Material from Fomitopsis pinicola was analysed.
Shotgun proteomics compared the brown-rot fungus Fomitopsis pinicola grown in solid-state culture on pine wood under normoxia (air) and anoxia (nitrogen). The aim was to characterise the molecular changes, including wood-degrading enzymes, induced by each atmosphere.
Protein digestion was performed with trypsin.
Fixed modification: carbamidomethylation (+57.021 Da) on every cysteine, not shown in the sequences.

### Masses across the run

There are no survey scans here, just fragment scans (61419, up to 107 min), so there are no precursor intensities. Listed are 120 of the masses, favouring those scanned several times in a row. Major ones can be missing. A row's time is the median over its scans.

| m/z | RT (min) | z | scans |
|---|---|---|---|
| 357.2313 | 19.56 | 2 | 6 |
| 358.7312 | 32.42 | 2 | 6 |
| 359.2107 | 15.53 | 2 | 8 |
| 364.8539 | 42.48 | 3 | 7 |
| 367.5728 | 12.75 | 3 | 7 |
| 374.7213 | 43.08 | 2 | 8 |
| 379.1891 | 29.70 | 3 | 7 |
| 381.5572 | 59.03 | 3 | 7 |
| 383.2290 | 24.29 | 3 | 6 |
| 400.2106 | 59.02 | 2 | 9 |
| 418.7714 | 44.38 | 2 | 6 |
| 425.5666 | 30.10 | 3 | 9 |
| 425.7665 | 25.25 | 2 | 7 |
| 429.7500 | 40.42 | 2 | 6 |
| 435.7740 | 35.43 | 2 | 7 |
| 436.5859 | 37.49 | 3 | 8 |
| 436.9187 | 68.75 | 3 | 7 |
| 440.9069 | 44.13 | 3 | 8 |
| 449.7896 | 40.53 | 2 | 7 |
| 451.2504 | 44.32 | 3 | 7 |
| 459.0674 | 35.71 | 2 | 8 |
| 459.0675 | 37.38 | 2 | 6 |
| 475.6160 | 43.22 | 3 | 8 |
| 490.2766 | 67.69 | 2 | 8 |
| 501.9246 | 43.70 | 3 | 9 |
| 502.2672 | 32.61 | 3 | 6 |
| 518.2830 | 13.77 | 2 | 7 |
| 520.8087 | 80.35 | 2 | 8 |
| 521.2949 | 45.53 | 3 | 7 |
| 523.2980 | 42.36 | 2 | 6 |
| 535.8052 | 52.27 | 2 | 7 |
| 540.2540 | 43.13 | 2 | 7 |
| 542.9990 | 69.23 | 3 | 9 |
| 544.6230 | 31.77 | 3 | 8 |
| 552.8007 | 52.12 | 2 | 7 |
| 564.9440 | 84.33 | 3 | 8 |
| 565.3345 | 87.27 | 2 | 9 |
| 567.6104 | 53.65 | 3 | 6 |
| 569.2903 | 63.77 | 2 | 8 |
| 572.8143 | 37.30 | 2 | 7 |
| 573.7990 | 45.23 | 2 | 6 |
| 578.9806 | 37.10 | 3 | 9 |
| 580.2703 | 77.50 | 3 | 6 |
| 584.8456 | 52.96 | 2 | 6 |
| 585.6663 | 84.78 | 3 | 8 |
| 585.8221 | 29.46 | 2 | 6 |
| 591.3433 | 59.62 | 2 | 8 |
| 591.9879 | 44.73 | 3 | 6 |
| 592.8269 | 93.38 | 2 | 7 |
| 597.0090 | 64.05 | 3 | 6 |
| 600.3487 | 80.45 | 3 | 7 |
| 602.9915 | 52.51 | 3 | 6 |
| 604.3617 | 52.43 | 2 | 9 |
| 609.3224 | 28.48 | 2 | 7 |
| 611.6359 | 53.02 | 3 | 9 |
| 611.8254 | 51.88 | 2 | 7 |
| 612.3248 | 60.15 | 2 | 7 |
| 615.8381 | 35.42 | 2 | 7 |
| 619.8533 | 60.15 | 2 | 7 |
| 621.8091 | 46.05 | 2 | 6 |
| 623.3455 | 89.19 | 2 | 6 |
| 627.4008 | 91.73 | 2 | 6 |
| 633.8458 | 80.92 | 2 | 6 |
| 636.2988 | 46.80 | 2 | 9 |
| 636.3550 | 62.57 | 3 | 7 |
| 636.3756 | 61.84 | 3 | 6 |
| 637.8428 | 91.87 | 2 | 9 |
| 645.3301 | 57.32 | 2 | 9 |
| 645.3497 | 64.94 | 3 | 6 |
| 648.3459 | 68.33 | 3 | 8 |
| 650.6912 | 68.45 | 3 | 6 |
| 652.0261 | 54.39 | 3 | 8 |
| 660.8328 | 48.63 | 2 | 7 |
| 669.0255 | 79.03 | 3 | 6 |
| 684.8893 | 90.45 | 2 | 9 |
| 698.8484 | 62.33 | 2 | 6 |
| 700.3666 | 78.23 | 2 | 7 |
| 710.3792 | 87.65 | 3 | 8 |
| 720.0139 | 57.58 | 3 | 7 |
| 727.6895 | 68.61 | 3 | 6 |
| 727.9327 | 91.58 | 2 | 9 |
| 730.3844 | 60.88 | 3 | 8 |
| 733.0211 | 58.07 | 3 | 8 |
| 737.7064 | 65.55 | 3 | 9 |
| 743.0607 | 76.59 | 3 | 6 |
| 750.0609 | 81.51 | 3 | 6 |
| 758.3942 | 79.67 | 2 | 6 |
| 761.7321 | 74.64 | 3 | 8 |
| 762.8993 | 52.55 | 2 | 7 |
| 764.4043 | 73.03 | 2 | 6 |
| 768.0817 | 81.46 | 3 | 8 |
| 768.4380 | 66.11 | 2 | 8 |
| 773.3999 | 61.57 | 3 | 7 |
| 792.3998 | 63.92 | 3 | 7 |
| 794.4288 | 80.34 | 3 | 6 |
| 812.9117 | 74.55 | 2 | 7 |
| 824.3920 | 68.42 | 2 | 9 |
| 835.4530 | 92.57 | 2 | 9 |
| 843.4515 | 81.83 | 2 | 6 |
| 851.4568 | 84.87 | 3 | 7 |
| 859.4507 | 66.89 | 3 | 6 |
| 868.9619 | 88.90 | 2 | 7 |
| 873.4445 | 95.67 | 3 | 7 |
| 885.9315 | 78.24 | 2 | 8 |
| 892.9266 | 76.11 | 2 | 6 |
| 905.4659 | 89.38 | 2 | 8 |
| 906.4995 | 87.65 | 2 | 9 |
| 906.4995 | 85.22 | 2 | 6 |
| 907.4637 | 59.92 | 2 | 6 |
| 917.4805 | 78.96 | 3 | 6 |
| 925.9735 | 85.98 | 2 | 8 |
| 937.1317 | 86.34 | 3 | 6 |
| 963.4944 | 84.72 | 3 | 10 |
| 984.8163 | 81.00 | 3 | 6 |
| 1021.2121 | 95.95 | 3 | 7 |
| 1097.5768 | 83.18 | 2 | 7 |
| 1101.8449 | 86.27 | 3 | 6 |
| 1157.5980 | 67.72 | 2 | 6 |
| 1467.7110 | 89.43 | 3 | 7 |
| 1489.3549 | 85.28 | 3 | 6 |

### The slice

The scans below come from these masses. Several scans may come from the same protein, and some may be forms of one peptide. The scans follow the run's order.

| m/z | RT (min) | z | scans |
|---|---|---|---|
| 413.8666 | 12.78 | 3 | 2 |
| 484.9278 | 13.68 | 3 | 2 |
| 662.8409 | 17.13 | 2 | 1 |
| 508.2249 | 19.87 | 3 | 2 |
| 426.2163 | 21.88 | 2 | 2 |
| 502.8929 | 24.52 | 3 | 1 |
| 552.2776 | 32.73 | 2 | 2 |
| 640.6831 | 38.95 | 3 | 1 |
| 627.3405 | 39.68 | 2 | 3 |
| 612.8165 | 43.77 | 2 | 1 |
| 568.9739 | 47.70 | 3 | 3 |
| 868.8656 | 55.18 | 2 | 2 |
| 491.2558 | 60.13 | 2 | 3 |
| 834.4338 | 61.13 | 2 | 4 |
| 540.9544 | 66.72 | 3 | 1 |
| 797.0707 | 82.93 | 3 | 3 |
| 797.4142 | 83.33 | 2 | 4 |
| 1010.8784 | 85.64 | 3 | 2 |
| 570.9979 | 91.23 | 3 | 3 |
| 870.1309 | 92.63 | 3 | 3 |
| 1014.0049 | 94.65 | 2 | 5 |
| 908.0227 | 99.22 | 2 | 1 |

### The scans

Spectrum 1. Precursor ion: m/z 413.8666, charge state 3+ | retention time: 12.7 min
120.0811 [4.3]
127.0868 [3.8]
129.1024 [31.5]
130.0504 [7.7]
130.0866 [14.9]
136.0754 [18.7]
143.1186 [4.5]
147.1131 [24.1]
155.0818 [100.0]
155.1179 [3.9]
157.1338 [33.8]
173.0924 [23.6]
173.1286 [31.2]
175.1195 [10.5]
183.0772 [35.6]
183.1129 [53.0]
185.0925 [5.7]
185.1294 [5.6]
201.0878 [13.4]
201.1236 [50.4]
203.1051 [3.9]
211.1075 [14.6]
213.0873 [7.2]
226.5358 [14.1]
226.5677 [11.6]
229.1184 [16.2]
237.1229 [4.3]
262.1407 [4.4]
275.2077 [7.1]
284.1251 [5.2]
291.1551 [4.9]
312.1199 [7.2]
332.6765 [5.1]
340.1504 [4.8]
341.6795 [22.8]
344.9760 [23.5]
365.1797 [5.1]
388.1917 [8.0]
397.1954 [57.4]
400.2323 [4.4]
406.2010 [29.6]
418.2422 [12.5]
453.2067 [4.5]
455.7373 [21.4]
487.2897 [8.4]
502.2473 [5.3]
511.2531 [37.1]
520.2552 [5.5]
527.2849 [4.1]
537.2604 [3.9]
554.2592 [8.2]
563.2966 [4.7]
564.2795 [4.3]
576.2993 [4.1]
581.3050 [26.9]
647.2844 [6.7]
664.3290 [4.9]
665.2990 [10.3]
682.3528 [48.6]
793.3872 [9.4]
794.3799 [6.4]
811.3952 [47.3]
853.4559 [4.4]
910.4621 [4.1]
Best match: EAEVETYRDK (prob. 99%)
Assignments: y1 = 147.1131, y2 = 262.1407, y3 = 418.2422, y4 = 581.3050, y4^2 = 291.1551, y5 = 682.3528, y5^2 = 341.6795, y6 = 811.3952, y6^2 = 406.2010, y7 = 910.4621, y7^2 = 455.7373, y8^2 = 520.2552, b2 = 201.0878, y1-H2O = 129.1024, y1-NH3 = 130.0866, y3-H2O = 400.2323, y4-H2O = 563.2966, y4-NH3 = 564.2795, y5-H2O^2 = 332.6765, y6-H2O = 793.3872, y6-H2O^2 = 397.1954, y8-H2O^2 = 511.2531, b2-H2O = 183.0772, b3-H2O = 312.1199, a2 = 173.0924, int EV-CO = 201.1236, int EV-H2O = 211.1075, int EV = 229.1184, Y immonium = 136.0754

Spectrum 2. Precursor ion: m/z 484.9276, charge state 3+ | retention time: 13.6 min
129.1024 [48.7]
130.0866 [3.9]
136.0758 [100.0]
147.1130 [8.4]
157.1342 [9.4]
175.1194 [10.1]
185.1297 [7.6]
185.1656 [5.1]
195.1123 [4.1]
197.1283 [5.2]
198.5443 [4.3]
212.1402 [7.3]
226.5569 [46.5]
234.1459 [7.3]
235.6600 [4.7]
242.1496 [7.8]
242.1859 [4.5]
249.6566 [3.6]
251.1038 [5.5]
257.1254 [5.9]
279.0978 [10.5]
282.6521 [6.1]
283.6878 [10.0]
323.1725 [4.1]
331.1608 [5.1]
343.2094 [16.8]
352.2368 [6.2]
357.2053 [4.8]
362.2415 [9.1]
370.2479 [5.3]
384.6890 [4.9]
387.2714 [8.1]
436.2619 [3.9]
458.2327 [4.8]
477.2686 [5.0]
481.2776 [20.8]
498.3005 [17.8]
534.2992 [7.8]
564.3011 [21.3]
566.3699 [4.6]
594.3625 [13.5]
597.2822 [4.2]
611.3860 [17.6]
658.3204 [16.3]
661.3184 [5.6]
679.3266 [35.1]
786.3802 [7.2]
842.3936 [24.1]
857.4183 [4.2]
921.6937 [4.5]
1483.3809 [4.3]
Best match: KLQQIYDSDKSK (prob. 99%)
Assignments: y1 = 147.1130, y2 = 234.1459, y3 = 362.2415, y4 = 477.2686, y5 = 564.3011, y5^2 = 282.6521, y6 = 679.3266, y7 = 842.3936, b2 = 242.1859, b3 = 370.2479, b4 = 498.3005, b4^2 = 249.6566, b5 = 611.3860, y1-H2O = 129.1024, y1-NH3 = 130.0866, y6-H2O = 661.3184, y6-H2O^2 = 331.1608, b3-H2O = 352.2368, b4-NH3 = 481.2776, b5-NH3 = 594.3625, int LQ = 242.1496, int YD-CO = 251.1038, int QQ = 257.1254, int YD = 279.0978, Y immonium = 136.0758

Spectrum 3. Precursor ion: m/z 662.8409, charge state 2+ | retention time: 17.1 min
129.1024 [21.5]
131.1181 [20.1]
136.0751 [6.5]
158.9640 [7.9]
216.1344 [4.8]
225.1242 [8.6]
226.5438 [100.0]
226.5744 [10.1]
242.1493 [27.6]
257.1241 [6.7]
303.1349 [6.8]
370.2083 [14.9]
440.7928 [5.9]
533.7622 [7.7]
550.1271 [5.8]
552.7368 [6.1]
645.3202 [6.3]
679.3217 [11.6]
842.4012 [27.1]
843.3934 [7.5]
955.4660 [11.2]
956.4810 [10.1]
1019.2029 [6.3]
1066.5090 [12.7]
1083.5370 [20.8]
Relative to scan 2, the neutral mass is about 128.09 Da lighter. The peaks in common include that scan's y6 and y7. Shifted by that mass: that scan's b3 to 242.1493 (b2 here), b4 to 370.2083 (b3 here).
Best match: LQQIYDSDKSK (prob. 90%)
Assignments: y6 = 679.3217, y7 = 842.4012, y8 = 955.4660, y9 = 1083.5370, b2 = 242.1493, b3 = 370.2083, y1-H2O = 129.1024, y2-H2O = 216.1344, y9-NH3 = 1066.5090, y9-NH3^2 = 533.7622, b2-NH3 = 225.1242, int QQ = 257.1241, Y immonium = 136.0751

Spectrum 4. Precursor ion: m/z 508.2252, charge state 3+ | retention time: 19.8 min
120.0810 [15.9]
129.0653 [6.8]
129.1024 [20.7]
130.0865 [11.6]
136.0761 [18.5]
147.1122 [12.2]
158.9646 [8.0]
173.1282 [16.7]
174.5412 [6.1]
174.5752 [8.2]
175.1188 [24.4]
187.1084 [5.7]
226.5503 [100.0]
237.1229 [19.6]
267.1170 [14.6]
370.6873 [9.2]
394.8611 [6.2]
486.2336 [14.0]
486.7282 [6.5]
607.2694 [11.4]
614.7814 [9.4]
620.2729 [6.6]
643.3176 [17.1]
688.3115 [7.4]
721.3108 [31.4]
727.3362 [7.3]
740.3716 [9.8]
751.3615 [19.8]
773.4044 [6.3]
Best match: M[+15.9949]FAGEHINTSEDR (prob. 99%)
Assignments: y1 = 175.1188, y5 = 607.2694, y6 = 721.3108, y8^2 = 486.2336, y11^2 = 614.7814, y12^2 = 688.3115, a2 = 267.1170, F immonium = 120.0810

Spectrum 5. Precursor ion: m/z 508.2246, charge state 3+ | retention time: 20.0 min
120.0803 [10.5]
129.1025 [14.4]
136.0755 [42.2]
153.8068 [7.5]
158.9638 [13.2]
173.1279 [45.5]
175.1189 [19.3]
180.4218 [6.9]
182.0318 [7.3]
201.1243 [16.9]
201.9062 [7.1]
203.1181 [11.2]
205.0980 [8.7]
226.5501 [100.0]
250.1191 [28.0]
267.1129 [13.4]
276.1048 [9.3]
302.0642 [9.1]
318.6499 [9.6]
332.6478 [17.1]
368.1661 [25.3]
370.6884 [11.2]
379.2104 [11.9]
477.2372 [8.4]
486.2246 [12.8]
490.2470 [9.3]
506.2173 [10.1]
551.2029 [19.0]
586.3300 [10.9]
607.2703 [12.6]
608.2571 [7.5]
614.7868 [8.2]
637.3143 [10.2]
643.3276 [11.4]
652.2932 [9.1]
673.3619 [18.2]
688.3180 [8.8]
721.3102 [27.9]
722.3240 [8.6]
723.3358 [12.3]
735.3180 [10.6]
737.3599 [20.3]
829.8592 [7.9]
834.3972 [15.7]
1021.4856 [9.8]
The same precursor as scan 4 and at about the same time. Recurring here: scan 4's y1, y5, y6, y8^2, y11^2 and y12^2.
Best match: M[+15.9949]FAGEHINTSEDR (prob. 99%)
Assignments: y1 = 175.1189, y4 = 506.2173, y5 = 607.2703, y6 = 721.3102, y7 = 834.3972, y8^2 = 486.2246, y11^2 = 614.7868, y12^2 = 688.3180, b11-H2O^2 = 608.2571, a2 = 267.1129, F immonium = 120.0803

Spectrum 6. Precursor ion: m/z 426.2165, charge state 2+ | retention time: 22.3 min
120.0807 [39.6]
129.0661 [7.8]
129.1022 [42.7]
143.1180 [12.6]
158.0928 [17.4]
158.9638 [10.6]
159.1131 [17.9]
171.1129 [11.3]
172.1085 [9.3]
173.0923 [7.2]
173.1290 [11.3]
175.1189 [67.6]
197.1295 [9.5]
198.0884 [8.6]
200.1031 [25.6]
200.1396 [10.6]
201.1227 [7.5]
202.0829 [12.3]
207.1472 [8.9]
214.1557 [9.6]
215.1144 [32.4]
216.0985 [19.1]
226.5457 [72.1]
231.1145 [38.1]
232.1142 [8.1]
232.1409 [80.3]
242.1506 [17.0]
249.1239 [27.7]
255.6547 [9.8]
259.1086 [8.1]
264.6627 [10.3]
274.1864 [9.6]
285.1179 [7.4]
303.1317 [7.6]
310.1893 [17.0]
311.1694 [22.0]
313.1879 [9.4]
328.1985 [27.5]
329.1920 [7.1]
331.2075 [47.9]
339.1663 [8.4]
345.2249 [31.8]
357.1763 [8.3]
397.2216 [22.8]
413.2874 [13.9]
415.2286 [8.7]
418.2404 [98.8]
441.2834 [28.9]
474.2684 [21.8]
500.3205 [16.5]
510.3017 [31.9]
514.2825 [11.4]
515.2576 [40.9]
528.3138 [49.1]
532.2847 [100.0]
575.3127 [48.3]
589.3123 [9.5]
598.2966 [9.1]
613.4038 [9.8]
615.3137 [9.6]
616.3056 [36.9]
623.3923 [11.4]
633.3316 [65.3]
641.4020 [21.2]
Best match: EFTEAVR (prob. 99%)
Assignments: y1 = 175.1189, y2 = 274.1864, y3 = 345.2249, y4 = 474.2684, y5 = 575.3127, y1-NH3 = 158.0928, y3-NH3 = 328.1985, b2-H2O = 259.1086, a2 = 249.1239, F immonium = 120.0807
Likely also present: KAQISITNSVGR (3+, m/z 425.25): b2 = 200.1396, y2 = 232.1409, y3 = 331.2075, y4 = 418.2404, b4 = 441.2834, b5 = 528.3138, y5 = 532.2847, y6 = 633.3316, b6 = 641.4020

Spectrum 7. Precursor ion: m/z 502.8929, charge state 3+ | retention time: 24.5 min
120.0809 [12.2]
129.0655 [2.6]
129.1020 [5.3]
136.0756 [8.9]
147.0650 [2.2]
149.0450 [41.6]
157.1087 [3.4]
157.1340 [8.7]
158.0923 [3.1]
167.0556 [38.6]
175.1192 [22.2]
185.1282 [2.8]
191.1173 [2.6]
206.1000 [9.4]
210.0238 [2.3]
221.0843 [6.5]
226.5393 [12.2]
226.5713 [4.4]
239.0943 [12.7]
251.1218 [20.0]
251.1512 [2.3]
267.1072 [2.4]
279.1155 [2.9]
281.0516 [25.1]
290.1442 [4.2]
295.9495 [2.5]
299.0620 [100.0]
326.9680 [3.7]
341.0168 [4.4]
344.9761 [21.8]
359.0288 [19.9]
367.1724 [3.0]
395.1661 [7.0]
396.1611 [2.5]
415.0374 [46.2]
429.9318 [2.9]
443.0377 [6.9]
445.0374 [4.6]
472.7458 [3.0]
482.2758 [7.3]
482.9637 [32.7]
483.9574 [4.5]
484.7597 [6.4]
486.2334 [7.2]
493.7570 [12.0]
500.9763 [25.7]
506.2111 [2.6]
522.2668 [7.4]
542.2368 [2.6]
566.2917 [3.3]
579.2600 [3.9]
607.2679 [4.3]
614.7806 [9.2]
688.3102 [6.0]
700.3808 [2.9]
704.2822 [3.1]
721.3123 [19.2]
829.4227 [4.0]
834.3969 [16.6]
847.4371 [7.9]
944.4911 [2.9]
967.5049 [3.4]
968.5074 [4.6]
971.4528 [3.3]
Against scan 5, the neutral mass is about 16.00 Da lighter. Recurring here: scan 5's y1, y4, y5, y6, y7, y8^2, y11^2 and y12^2.
Best match: MFAGEHINTSEDR (prob. 99%)
Assignments: y1 = 175.1192, y2 = 290.1442, y4 = 506.2111, y5 = 607.2679, y6 = 721.3123, y7 = 834.3969, y8 = 971.4528, y8^2 = 486.2334, y10^2 = 579.2600, y11^2 = 614.7806, y12^2 = 688.3102, b2 = 279.1155, y1-H2O = 157.1087, y1-NH3 = 158.0923, y6-NH3 = 704.2822, y9-NH3^2 = 542.2368, a2 = 251.1218, int AGEH = 395.1661, F immonium = 120.0809

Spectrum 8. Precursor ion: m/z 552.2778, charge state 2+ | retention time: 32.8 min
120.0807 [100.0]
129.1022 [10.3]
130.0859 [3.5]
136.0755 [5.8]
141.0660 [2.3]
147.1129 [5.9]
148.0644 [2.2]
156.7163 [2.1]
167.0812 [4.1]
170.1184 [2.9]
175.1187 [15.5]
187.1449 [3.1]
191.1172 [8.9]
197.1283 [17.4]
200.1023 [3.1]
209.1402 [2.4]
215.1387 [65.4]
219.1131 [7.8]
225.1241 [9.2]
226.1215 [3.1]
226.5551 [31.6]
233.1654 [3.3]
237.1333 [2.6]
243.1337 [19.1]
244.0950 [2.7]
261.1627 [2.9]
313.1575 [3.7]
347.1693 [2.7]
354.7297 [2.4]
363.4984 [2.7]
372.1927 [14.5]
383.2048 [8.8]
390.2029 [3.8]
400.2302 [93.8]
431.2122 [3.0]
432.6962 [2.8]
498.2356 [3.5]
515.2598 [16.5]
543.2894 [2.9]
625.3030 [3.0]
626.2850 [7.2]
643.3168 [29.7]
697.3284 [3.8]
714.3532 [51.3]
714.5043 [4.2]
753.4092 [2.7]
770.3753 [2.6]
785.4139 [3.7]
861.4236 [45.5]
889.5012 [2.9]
Best match: ELFAQDPQR (prob. 99%)
Assignments: y1 = 175.1187, y3 = 400.2302, y4 = 515.2598, y5 = 643.3168, y6 = 714.3532, y7 = 861.4236, y7^2 = 431.2122, b2 = 243.1337, b3 = 390.2029, y3-NH3 = 383.2048, y4-NH3 = 498.2356, y5-H2O = 625.3030, y5-NH3 = 626.2850, y5-H2O^2 = 313.1575, y6-NH3 = 697.3284, b2-H2O = 225.1241, b3-H2O = 372.1927, a2 = 215.1387, int FA-CO = 191.1172, int AQ = 200.1023, int FA = 219.1131, int QD = 244.0950, int FAQ = 347.1693, F immonium = 120.0807

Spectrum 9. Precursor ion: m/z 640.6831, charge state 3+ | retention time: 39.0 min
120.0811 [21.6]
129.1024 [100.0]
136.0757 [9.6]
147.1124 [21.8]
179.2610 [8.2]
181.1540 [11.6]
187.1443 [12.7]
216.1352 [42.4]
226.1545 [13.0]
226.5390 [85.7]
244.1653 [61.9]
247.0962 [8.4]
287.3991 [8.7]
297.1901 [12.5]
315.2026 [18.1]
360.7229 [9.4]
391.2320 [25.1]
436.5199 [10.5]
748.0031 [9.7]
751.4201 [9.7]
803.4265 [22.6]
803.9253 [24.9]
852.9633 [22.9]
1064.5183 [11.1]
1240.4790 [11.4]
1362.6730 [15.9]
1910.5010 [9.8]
Best match: SKVFEGNRPSNSIIFPK (prob. 90%)
Assignments: y1 = 147.1124, y2 = 244.1653, y3 = 391.2320, y14^2 = 803.4265, y15^2 = 852.9633, b2 = 216.1352, b3 = 315.2026, y1-H2O = 129.1024, y2-H2O = 226.1545, b3-H2O = 297.1901, F immonium = 120.0811, y14^2 iso1 = 803.9253

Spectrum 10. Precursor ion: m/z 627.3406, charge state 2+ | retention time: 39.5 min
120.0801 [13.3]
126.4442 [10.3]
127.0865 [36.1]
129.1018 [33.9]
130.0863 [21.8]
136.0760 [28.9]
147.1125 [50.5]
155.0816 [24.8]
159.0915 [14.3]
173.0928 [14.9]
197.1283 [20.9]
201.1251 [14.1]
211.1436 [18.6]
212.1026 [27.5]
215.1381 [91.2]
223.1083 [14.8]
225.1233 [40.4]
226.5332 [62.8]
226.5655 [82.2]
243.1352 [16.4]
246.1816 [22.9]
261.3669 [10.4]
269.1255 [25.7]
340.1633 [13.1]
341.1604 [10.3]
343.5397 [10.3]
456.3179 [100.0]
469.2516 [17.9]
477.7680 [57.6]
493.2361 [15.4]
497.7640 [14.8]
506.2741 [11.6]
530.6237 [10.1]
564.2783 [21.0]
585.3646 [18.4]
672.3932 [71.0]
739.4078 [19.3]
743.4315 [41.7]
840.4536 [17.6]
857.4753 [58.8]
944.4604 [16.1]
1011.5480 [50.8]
Best match: ELGPNASEPLVK (prob. 99%)
Assignments: y1 = 147.1125, y2 = 246.1816, y4 = 456.3179, y5 = 585.3646, y6 = 672.3932, y7 = 743.4315, y8 = 857.4753, y9^2 = 477.7680, y10 = 1011.5480, y10^2 = 506.2741, b2 = 243.1352, y1-H2O = 129.1018, y1-NH3 = 130.0863, y8-NH3 = 840.4536, y9-NH3^2 = 469.2516, y10-NH3^2 = 497.7640, b2-H2O = 225.1233, b5-H2O = 493.2361, b6-H2O = 564.2783, a2 = 215.1381, int GP-CO = 127.0865, int GP = 155.0816, int PL = 211.1436, int PN = 212.1026, int GPN = 269.1255, int GPNA = 340.1633

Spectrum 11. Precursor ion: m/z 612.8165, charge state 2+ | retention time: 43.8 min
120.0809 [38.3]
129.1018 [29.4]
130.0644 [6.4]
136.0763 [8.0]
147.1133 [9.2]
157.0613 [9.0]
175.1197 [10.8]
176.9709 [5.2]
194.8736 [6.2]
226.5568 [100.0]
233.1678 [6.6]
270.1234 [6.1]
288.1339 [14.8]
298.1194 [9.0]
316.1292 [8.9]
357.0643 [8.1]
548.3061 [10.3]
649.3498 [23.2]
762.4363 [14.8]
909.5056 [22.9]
Best match: EWFLTSAKDK (prob. 99%)
Assignments: y1 = 147.1133, y5 = 548.3061, y6 = 649.3498, y7 = 762.4363, y8 = 909.5056, b2 = 316.1292, y1-H2O = 129.1018, b2-H2O = 298.1194, a2 = 288.1339, F immonium = 120.0809

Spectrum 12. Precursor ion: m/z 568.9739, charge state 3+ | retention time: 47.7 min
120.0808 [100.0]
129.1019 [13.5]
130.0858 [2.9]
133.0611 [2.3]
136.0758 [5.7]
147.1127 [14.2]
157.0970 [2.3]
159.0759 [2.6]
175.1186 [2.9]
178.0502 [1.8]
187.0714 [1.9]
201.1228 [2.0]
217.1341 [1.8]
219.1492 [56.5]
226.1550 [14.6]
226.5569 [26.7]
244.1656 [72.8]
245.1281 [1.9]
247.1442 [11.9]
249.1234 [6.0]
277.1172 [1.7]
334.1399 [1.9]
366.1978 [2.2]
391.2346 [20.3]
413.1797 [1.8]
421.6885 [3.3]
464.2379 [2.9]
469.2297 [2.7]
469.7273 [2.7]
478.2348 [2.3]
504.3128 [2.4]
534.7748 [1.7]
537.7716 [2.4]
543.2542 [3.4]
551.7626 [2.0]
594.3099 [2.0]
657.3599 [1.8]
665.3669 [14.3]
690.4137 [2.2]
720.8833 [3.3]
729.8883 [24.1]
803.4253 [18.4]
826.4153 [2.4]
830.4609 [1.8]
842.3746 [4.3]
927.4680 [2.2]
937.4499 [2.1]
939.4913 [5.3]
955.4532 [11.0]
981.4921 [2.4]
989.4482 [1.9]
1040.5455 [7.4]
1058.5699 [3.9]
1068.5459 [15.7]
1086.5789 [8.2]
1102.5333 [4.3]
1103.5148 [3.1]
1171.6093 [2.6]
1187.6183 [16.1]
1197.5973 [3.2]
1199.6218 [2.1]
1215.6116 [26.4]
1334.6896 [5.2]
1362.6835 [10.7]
Relative to scan 9, the neutral mass is about 215.13 Da lighter. Recurring here: scan 9's y1, y2, y3 and y14^2.
Best match: VFEGNRPSNSIIFPK (prob. 99%)
Assignments: y1 = 147.1127, y2 = 244.1656, y3 = 391.2346, y4 = 504.3128, y12^2 = 665.3669, y13^2 = 729.8883, y14^2 = 803.4253, b2 = 247.1442, y1-H2O = 129.1019, y1-NH3 = 130.0858, y2-H2O = 226.1550, y13-H2O^2 = 720.8833, a2 = 219.1492, int EG-CO = 159.0759, int EG = 187.0714, int SI = 201.1228, int FP-CO = 217.1341, int FP = 245.1281, int FE-CO = 249.1234, int FE = 277.1172, int FEG = 334.1399, F immonium = 120.0808

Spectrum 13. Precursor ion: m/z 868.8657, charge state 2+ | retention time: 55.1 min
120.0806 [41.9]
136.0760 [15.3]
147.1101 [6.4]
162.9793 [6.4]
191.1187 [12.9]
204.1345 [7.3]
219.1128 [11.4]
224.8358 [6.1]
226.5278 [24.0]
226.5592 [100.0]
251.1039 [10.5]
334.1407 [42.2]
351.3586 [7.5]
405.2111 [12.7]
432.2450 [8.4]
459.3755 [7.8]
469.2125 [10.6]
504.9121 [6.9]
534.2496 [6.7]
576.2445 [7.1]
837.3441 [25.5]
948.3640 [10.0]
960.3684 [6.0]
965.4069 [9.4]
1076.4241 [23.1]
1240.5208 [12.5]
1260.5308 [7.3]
Best match: FADYFQQGDMESNGK (prob. 99%)
Assignments: y1 = 147.1101, y2 = 204.1345, y4 = 405.2111, y5 = 534.2496, y8 = 837.3441, y9 = 965.4069, y11 = 1240.5208, b2 = 219.1128, b3 = 334.1407, y9-NH3 = 948.3640, y10-NH3 = 1076.4241, a2 = 191.1187, F immonium = 120.0806, Y immonium = 136.0760

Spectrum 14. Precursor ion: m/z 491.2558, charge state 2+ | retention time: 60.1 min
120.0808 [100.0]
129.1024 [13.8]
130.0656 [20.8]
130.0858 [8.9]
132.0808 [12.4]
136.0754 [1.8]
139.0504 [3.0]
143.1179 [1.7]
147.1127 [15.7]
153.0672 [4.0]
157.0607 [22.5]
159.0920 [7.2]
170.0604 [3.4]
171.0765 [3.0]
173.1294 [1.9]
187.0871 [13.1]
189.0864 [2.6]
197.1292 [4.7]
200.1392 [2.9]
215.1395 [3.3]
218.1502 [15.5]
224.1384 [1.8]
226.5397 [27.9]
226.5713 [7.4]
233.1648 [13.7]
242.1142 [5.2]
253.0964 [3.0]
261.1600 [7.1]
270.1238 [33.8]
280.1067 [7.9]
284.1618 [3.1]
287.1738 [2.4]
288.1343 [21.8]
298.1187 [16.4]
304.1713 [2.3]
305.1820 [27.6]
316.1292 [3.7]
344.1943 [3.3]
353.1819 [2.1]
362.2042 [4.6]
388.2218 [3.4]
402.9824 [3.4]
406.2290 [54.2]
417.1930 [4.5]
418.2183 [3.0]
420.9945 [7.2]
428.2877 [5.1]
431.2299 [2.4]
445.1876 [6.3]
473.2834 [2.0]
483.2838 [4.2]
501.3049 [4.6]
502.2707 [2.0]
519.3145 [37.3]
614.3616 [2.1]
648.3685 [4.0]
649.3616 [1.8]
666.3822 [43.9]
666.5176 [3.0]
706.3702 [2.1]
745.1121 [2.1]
Against scan 11, this peptide measures about 243.12 Da lighter. The peaks in common include that scan's b2 and y1. Shifted by that mass: scan 11's y5 to 305.1820 (y3 here), y6 to 406.2290 (y4 here), y7 to 519.3145 (y5 here), y8 to 666.3822 (y6 here).
Best match: EWFLTSAK (prob. 99%)
Assignments: y1 = 147.1127, y2 = 218.1502, y3 = 305.1820, y4 = 406.2290, y5 = 519.3145, y6 = 666.3822, b2 = 316.1292, y1-H2O = 129.1024, y1-NH3 = 130.0858, y2-H2O = 200.1392, y3-H2O = 287.1738, y4-H2O = 388.2218, y5-H2O = 501.3049, y6-H2O = 648.3685, y6-NH3 = 649.3616, y7-NH3^2 = 418.2183, b2-H2O = 298.1187, b3-H2O = 445.1876, a2 = 288.1343, int TS-H2O = 171.0765, int TS = 189.0864, int LT-H2O = 197.1292, int LT = 215.1395, int FL-CO = 233.1648, int FL = 261.1600, F immonium = 120.0808, W immonium = 159.0920

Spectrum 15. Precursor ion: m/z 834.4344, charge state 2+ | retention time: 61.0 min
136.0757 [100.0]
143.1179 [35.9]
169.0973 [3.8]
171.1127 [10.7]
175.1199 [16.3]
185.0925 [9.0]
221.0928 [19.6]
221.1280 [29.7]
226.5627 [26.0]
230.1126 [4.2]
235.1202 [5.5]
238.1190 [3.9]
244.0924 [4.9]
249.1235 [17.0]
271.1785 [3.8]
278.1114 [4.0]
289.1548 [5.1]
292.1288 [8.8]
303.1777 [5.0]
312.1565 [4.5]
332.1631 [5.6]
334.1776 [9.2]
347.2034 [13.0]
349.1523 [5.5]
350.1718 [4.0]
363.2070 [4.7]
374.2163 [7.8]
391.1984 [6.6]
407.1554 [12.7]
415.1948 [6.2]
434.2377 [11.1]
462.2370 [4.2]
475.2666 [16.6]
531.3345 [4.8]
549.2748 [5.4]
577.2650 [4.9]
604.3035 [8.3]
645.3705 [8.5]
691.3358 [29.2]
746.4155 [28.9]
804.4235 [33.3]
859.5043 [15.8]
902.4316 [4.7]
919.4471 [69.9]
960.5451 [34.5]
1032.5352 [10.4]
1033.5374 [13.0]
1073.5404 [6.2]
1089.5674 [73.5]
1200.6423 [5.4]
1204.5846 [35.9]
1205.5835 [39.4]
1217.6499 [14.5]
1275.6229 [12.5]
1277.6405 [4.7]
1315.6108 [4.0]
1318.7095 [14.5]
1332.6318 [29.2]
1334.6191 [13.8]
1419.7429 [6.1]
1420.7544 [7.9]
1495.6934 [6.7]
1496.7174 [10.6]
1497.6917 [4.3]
Best match: TFTTQETITNAITAR (prob. 99%)
Assignments: y1 = 175.1199, y3 = 347.2034, y5 = 531.3345, y6 = 645.3705, y7 = 746.4155, y8 = 859.5043, y9 = 960.5451, y11 = 1217.6499, y12 = 1318.7095, y13 = 1419.7429, b2 = 249.1235, b3 = 350.1718, y11-NH3 = 1200.6423, b3-H2O = 332.1631, a2 = 221.1280, y13 iso1 = 1420.7544
Likely also present: GIYGADGIDLSETAQR (2+, m/z 833.41): b2 = 171.1127, y2 = 303.1777, b3 = 334.1776, y3 = 374.2163, b4 = 391.1984, b5 = 462.2370, y4 = 475.2666, b6 = 577.2650, y5 = 604.3035, y6 = 691.3358, y7 = 804.4235, y8 = 919.4471, y9 = 1032.5352, y11 = 1204.5846, y12 = 1275.6229

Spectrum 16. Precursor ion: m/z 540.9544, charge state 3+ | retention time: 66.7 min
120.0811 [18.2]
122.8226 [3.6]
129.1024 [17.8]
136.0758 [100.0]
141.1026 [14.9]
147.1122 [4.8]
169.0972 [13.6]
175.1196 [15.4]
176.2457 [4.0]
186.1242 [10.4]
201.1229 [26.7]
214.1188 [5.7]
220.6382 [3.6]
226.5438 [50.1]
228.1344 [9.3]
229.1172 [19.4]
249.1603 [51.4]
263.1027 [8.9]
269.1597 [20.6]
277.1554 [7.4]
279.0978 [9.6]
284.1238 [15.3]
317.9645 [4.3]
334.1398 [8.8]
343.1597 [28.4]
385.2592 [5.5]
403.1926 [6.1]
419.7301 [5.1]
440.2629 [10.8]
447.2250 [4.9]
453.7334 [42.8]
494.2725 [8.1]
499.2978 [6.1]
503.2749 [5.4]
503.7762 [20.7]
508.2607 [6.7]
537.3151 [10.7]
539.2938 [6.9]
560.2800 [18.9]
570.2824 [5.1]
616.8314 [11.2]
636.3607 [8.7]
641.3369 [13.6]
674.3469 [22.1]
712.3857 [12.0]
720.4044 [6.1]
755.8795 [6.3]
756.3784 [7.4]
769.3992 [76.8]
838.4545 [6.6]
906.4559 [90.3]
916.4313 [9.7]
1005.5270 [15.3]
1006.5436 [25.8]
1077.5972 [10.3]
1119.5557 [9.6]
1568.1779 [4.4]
Best match: PADFIAPATTHNPIR (prob. 99%)
Assignments: y1 = 175.1196, y3 = 385.2592, y4 = 499.2978, y5 = 636.3607, y7 = 838.4545, y7^2 = 419.7301, y9 = 1006.5436, y9^2 = 503.7762, y10^2 = 539.2938, b2 = 169.0972, b3 = 284.1238, a2 = 141.1026, F immonium = 120.0811

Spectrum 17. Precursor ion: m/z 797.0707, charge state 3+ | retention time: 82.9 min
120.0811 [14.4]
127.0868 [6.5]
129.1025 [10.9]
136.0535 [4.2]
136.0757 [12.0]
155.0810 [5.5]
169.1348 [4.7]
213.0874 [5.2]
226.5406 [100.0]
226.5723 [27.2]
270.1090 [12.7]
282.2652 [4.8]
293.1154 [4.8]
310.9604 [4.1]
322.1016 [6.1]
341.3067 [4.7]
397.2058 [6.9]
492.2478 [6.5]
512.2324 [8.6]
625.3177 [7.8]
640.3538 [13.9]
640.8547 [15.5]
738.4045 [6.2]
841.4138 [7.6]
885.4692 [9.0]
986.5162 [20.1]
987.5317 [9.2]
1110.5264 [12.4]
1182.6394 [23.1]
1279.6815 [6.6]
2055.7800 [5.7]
Best match: FSKEYVSPDGPPVTFLLDYSK (prob. 99%)
Assignments: y3 = 397.2058, y4 = 512.2324, y5 = 625.3177, y6 = 738.4045, y7 = 885.4692, y8 = 986.5162, y10 = 1182.6394, y11 = 1279.6815, y11^2 = 640.3538, b4 = 492.2478, b7 = 841.4138, b10 = 1110.5264, y1-H2O = 129.1025, int GP-CO = 127.0868, int GP = 155.0810, int PD = 213.0874, int PDG = 270.1090, int EY = 293.1154, F immonium = 120.0811, Y immonium = 136.0757, y11^2 iso1 = 640.8547

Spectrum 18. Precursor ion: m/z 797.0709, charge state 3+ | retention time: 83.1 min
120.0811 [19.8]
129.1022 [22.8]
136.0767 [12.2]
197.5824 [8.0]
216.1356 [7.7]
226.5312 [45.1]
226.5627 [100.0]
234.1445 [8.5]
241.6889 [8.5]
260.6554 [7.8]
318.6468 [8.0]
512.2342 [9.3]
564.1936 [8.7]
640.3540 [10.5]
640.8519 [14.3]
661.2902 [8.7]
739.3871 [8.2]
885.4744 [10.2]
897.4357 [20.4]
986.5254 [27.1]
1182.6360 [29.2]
The same precursor as scan 17 and at about the same time. Recurring here: that scan's y4, y7, y8, y10 and y11^2.
Best match: FSKEYVSPDGPPVTFLLDYSK (prob. 90%)
Assignments: y2 = 234.1445, y4 = 512.2342, y7 = 885.4744, y8 = 986.5254, y10 = 1182.6360, y11^2 = 640.3540, y1-H2O = 129.1022, y2-H2O = 216.1356, F immonium = 120.0811, Y immonium = 136.0767, y11^2 iso1 = 640.8519

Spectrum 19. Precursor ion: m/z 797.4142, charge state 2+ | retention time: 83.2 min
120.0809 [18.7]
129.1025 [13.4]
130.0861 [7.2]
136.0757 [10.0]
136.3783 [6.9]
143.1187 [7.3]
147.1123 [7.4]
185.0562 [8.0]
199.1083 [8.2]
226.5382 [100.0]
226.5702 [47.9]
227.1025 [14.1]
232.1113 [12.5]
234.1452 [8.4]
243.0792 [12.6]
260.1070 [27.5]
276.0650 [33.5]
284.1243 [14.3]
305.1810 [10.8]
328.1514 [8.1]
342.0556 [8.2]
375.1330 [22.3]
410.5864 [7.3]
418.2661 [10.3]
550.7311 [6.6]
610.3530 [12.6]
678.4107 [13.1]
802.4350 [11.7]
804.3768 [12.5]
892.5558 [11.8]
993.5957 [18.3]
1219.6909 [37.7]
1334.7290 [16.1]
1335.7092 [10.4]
Best match: VCDPETTLFIIASK (prob. 99%)
Assignments: y1 = 147.1123, y2 = 234.1452, y3 = 305.1810, y4 = 418.2661, y6 = 678.4107, y8 = 892.5558, y9 = 993.5957, y11 = 1219.6909, y11^2 = 610.3530, y12 = 1334.7290, b2 = 260.1070, b3 = 375.1330, y1-H2O = 129.1025, y1-NH3 = 130.0861, a2 = 232.1113, int PE-CO = 199.1083, int PE = 227.1025, int CD = 276.0650, int PET = 328.1514, F immonium = 120.0809

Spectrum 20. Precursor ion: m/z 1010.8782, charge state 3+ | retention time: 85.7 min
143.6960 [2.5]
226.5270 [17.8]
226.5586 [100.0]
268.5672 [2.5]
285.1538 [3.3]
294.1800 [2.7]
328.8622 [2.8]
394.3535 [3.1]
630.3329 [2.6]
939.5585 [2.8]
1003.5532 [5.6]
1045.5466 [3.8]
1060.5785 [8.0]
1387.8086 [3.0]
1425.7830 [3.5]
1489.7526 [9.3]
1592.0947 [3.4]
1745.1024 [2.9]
Best match: GYTGKPINTIVNIGIGGSDLGPVM[+15.9949]VTEALK (prob. 60%)
Assignments: y9 = 1003.5532, y10 = 1060.5785, y15 = 1489.7526

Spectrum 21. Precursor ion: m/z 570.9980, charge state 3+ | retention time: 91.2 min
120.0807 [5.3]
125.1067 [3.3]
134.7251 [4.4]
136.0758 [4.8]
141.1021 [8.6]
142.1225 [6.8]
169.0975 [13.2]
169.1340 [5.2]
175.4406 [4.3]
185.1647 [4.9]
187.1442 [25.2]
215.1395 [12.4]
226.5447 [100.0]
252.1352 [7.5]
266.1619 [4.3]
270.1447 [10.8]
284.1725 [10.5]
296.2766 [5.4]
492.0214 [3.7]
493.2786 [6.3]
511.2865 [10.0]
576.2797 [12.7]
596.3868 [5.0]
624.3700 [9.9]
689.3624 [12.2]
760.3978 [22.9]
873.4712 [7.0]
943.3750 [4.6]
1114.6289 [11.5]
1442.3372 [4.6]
Best match: LTPATLGALIALYEHK (prob. 90%)
Assignments: y2 = 284.1725, y4 = 576.2797, y5 = 689.3624, y6 = 760.3978, y10 = 1114.6289, b2 = 215.1395, y2-H2O = 266.1619, a2 = 187.1442, int TPA-H2O = 252.1352, int TPA = 270.1447, int PATLGA = 511.2865, Y immonium = 136.0758

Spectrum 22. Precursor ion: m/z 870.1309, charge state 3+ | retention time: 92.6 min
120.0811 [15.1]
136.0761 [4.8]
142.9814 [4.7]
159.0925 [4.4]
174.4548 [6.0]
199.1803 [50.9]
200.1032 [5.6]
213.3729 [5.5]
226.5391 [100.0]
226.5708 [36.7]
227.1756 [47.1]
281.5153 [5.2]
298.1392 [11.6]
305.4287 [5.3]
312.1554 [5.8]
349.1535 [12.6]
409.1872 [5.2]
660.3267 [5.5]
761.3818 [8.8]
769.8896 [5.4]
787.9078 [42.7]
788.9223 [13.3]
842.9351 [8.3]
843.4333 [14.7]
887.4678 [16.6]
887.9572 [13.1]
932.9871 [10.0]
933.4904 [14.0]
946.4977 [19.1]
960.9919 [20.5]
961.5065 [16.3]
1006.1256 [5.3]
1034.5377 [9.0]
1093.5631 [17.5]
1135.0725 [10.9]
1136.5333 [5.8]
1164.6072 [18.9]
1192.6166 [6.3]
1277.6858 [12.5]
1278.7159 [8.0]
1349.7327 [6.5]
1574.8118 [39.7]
Best match: ILLSNFFAQPEALAFGKTEEQVR (prob. 99%)
Assignments: y5 = 660.3267, y6 = 761.3818, y8 = 946.4977, y9 = 1093.5631, y10 = 1164.6072, y11 = 1277.6858, y14 = 1574.8118, y14^2 = 787.9078, y16^2 = 887.4678, y17^2 = 960.9919, y18^2 = 1034.5377, y20^2 = 1135.0725, b2 = 227.1756, y15-H2O^2 = 842.9351, y15-NH3^2 = 843.4333, a2 = 199.1803, int AQ = 200.1032, int PEA = 298.1392, int SNF = 349.1535, int NFF = 409.1872, F immonium = 120.0811

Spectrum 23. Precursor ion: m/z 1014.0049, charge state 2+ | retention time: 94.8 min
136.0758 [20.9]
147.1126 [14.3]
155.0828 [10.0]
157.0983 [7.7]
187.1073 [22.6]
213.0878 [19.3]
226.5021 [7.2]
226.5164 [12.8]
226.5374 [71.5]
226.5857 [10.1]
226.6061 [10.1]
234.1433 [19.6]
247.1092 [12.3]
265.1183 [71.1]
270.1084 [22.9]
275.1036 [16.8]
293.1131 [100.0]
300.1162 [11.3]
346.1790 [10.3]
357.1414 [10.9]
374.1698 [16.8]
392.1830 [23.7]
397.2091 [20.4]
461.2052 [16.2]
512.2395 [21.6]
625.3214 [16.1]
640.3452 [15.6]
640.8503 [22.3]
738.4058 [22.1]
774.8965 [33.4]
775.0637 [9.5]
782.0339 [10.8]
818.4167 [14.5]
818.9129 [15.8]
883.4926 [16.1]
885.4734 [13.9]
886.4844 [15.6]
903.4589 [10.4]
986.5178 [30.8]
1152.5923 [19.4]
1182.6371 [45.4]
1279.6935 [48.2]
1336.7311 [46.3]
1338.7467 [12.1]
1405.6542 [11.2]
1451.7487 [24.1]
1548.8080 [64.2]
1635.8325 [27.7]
Relative to scan 17, this peptide measures about 362.20 Da lighter. The peaks in common include that scan's y4, y5, y6, y7, y8, y10, y11 and y11^2.
Best match: EYVSPDGPPVTFLLDYSK (prob. 99%)
Assignments: y1 = 147.1126, y2 = 234.1433, y3 = 397.2091, y4 = 512.2395, y5 = 625.3214, y6 = 738.4058, y7 = 885.4734, y8 = 986.5178, y10 = 1182.6371, y11 = 1279.6935, y11^2 = 640.3452, y12 = 1336.7311, y13 = 1451.7487, y14 = 1548.8080, y14^2 = 774.8965, y15 = 1635.8325, y15^2 = 818.4167, b2 = 293.1131, b3 = 392.1830, b2-H2O = 275.1036, b3-H2O = 374.1698, b4-H2O = 461.2052, a2 = 265.1183, int GP = 155.0828, int VS = 187.1073, int PD = 213.0878, int PDG = 270.1084, int SPDG = 357.1414, Y immonium = 136.0758, y11^2 iso1 = 640.8503, y15^2 iso1 = 818.9129, y7 iso1 = 886.4844

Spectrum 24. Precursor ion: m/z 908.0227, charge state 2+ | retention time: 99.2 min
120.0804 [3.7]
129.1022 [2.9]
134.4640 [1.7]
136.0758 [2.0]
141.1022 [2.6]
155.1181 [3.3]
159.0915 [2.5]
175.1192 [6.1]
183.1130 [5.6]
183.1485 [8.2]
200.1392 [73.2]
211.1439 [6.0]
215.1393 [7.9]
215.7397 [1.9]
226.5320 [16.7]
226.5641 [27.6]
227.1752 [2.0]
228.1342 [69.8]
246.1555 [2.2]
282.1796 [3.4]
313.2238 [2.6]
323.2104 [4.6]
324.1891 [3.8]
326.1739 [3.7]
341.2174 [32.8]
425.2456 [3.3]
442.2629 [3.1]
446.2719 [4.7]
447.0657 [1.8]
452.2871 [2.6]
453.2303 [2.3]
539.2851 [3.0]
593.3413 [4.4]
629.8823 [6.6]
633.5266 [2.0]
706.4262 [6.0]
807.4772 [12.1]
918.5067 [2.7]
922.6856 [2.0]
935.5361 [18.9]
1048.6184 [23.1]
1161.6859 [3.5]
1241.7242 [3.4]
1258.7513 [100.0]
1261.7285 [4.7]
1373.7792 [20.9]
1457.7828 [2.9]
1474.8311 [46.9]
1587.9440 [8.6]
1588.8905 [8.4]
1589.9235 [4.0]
Best match: NLITDPILQTLFSLAR (prob. 99%)
Assignments: y1 = 175.1192, y2 = 246.1555, y4 = 446.2719, y5 = 593.3413, y6 = 706.4262, y7 = 807.4772, y8 = 935.5361, y9 = 1048.6184, y10 = 1161.6859, y11 = 1258.7513, y11^2 = 629.8823, y12 = 1373.7792, y13 = 1474.8311, b2 = 228.1342, b3 = 341.2174, b4 = 442.2629, y8-NH3 = 918.5067, y11-NH3 = 1241.7242, y13-NH3 = 1457.7828, b3-H2O = 323.2104, b3-NH3 = 324.1891, b4-NH3 = 425.2456, b5-H2O = 539.2851, a2 = 200.1392, a3 = 313.2238, int PI-CO = 183.1485, int PI = 211.1439, int IT = 215.1393, int LI = 227.1752, int DPI = 326.1739, int PILQ = 452.2871, F immonium = 120.0804

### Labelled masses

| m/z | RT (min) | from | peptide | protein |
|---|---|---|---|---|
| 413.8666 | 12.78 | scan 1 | EAEVETYRDK | Glucose-6-phosphate isomerase (S8F3E9) |
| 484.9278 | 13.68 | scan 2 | KLQQIYDSDKSK | Glucose-6-phosphate isomerase (S8F3E9) |
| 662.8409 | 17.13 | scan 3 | LQQIYDSDKSK | Glucose-6-phosphate isomerase (S8F3E9) |
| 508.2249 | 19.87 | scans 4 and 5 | M[+15.9949]FAGEHINTSEDR | Glucose-6-phosphate isomerase (S8F3E9) |
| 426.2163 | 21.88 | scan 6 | EFTEAVR | Glucose-6-phosphate isomerase (S8F3E9) |
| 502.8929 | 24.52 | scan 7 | MFAGEHINTSEDR | Glucose-6-phosphate isomerase (S8F3E9) |
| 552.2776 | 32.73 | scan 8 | ELFAQDPQR | Glucose-6-phosphate isomerase (S8F3E9) |
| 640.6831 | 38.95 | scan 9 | SKVFEGNRPSNSIIFPK | Glucose-6-phosphate isomerase (S8F3E9) |
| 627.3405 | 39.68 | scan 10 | ELGPNASEPLVK | Glucose-6-phosphate isomerase (S8F3E9) |
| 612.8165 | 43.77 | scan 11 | EWFLTSAKDK | Glucose-6-phosphate isomerase (S8F3E9) |
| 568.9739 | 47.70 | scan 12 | VFEGNRPSNSIIFPK | Glucose-6-phosphate isomerase (S8F3E9) |
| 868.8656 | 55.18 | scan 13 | FADYFQQGDMESNGK | Glucose-6-phosphate isomerase (S8F3E9) |
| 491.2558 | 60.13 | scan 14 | EWFLTSAK | Glucose-6-phosphate isomerase (S8F3E9) |
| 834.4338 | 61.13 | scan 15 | TFTTQETITNAITAR | Glucose-6-phosphate isomerase (S8F3E9) |
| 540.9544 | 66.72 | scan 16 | PADFIAPATTHNPIR | Glucose-6-phosphate isomerase (S8F3E9) |
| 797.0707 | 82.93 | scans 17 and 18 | FSKEYVSPDGPPVTFLLDYSK | Glucose-6-phosphate isomerase (S8F3E9) |
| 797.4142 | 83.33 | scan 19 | VCDPETTLFIIASK | Glucose-6-phosphate isomerase (S8F3E9) |
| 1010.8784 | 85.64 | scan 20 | GYTGKPINTIVNIGIGGSDLGPVM[+15.9949]VTEALK (uncertain) | Glucose-6-phosphate isomerase (S8F3E9), if the peptide is right |
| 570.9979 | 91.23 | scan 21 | LTPATLGALIALYEHK | Glucose-6-phosphate isomerase (S8F3E9) |
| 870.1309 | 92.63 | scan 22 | ILLSNFFAQPEALAFGKTEEQVR | Glucose-6-phosphate isomerase (S8F3E9) |
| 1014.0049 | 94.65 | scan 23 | EYVSPDGPPVTFLLDYSK | Glucose-6-phosphate isomerase (S8F3E9) |
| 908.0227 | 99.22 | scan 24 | NLITDPILQTLFSLAR | Glucose-6-phosphate isomerase (S8F3E9) |

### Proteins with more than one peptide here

- Scans 1, 2, 3, 4, 5, 6, 7, 8, 9, 10, 11, 12, 13, 14, 15, 16, 17, 18, 19, 21, 22, 23 and 24: 20 peptides of Glucose-6-phosphate isomerase (FOMPIDRAFT_1033695, S8F3E9, Fomitopsis schrenkii). These scans cover residues 14-25, 30-38, 42-101, 133-139, 200-238, 350-364, 405-419, 426-448 and 450-494 of its 552 residues. Scan 20 may belong here too.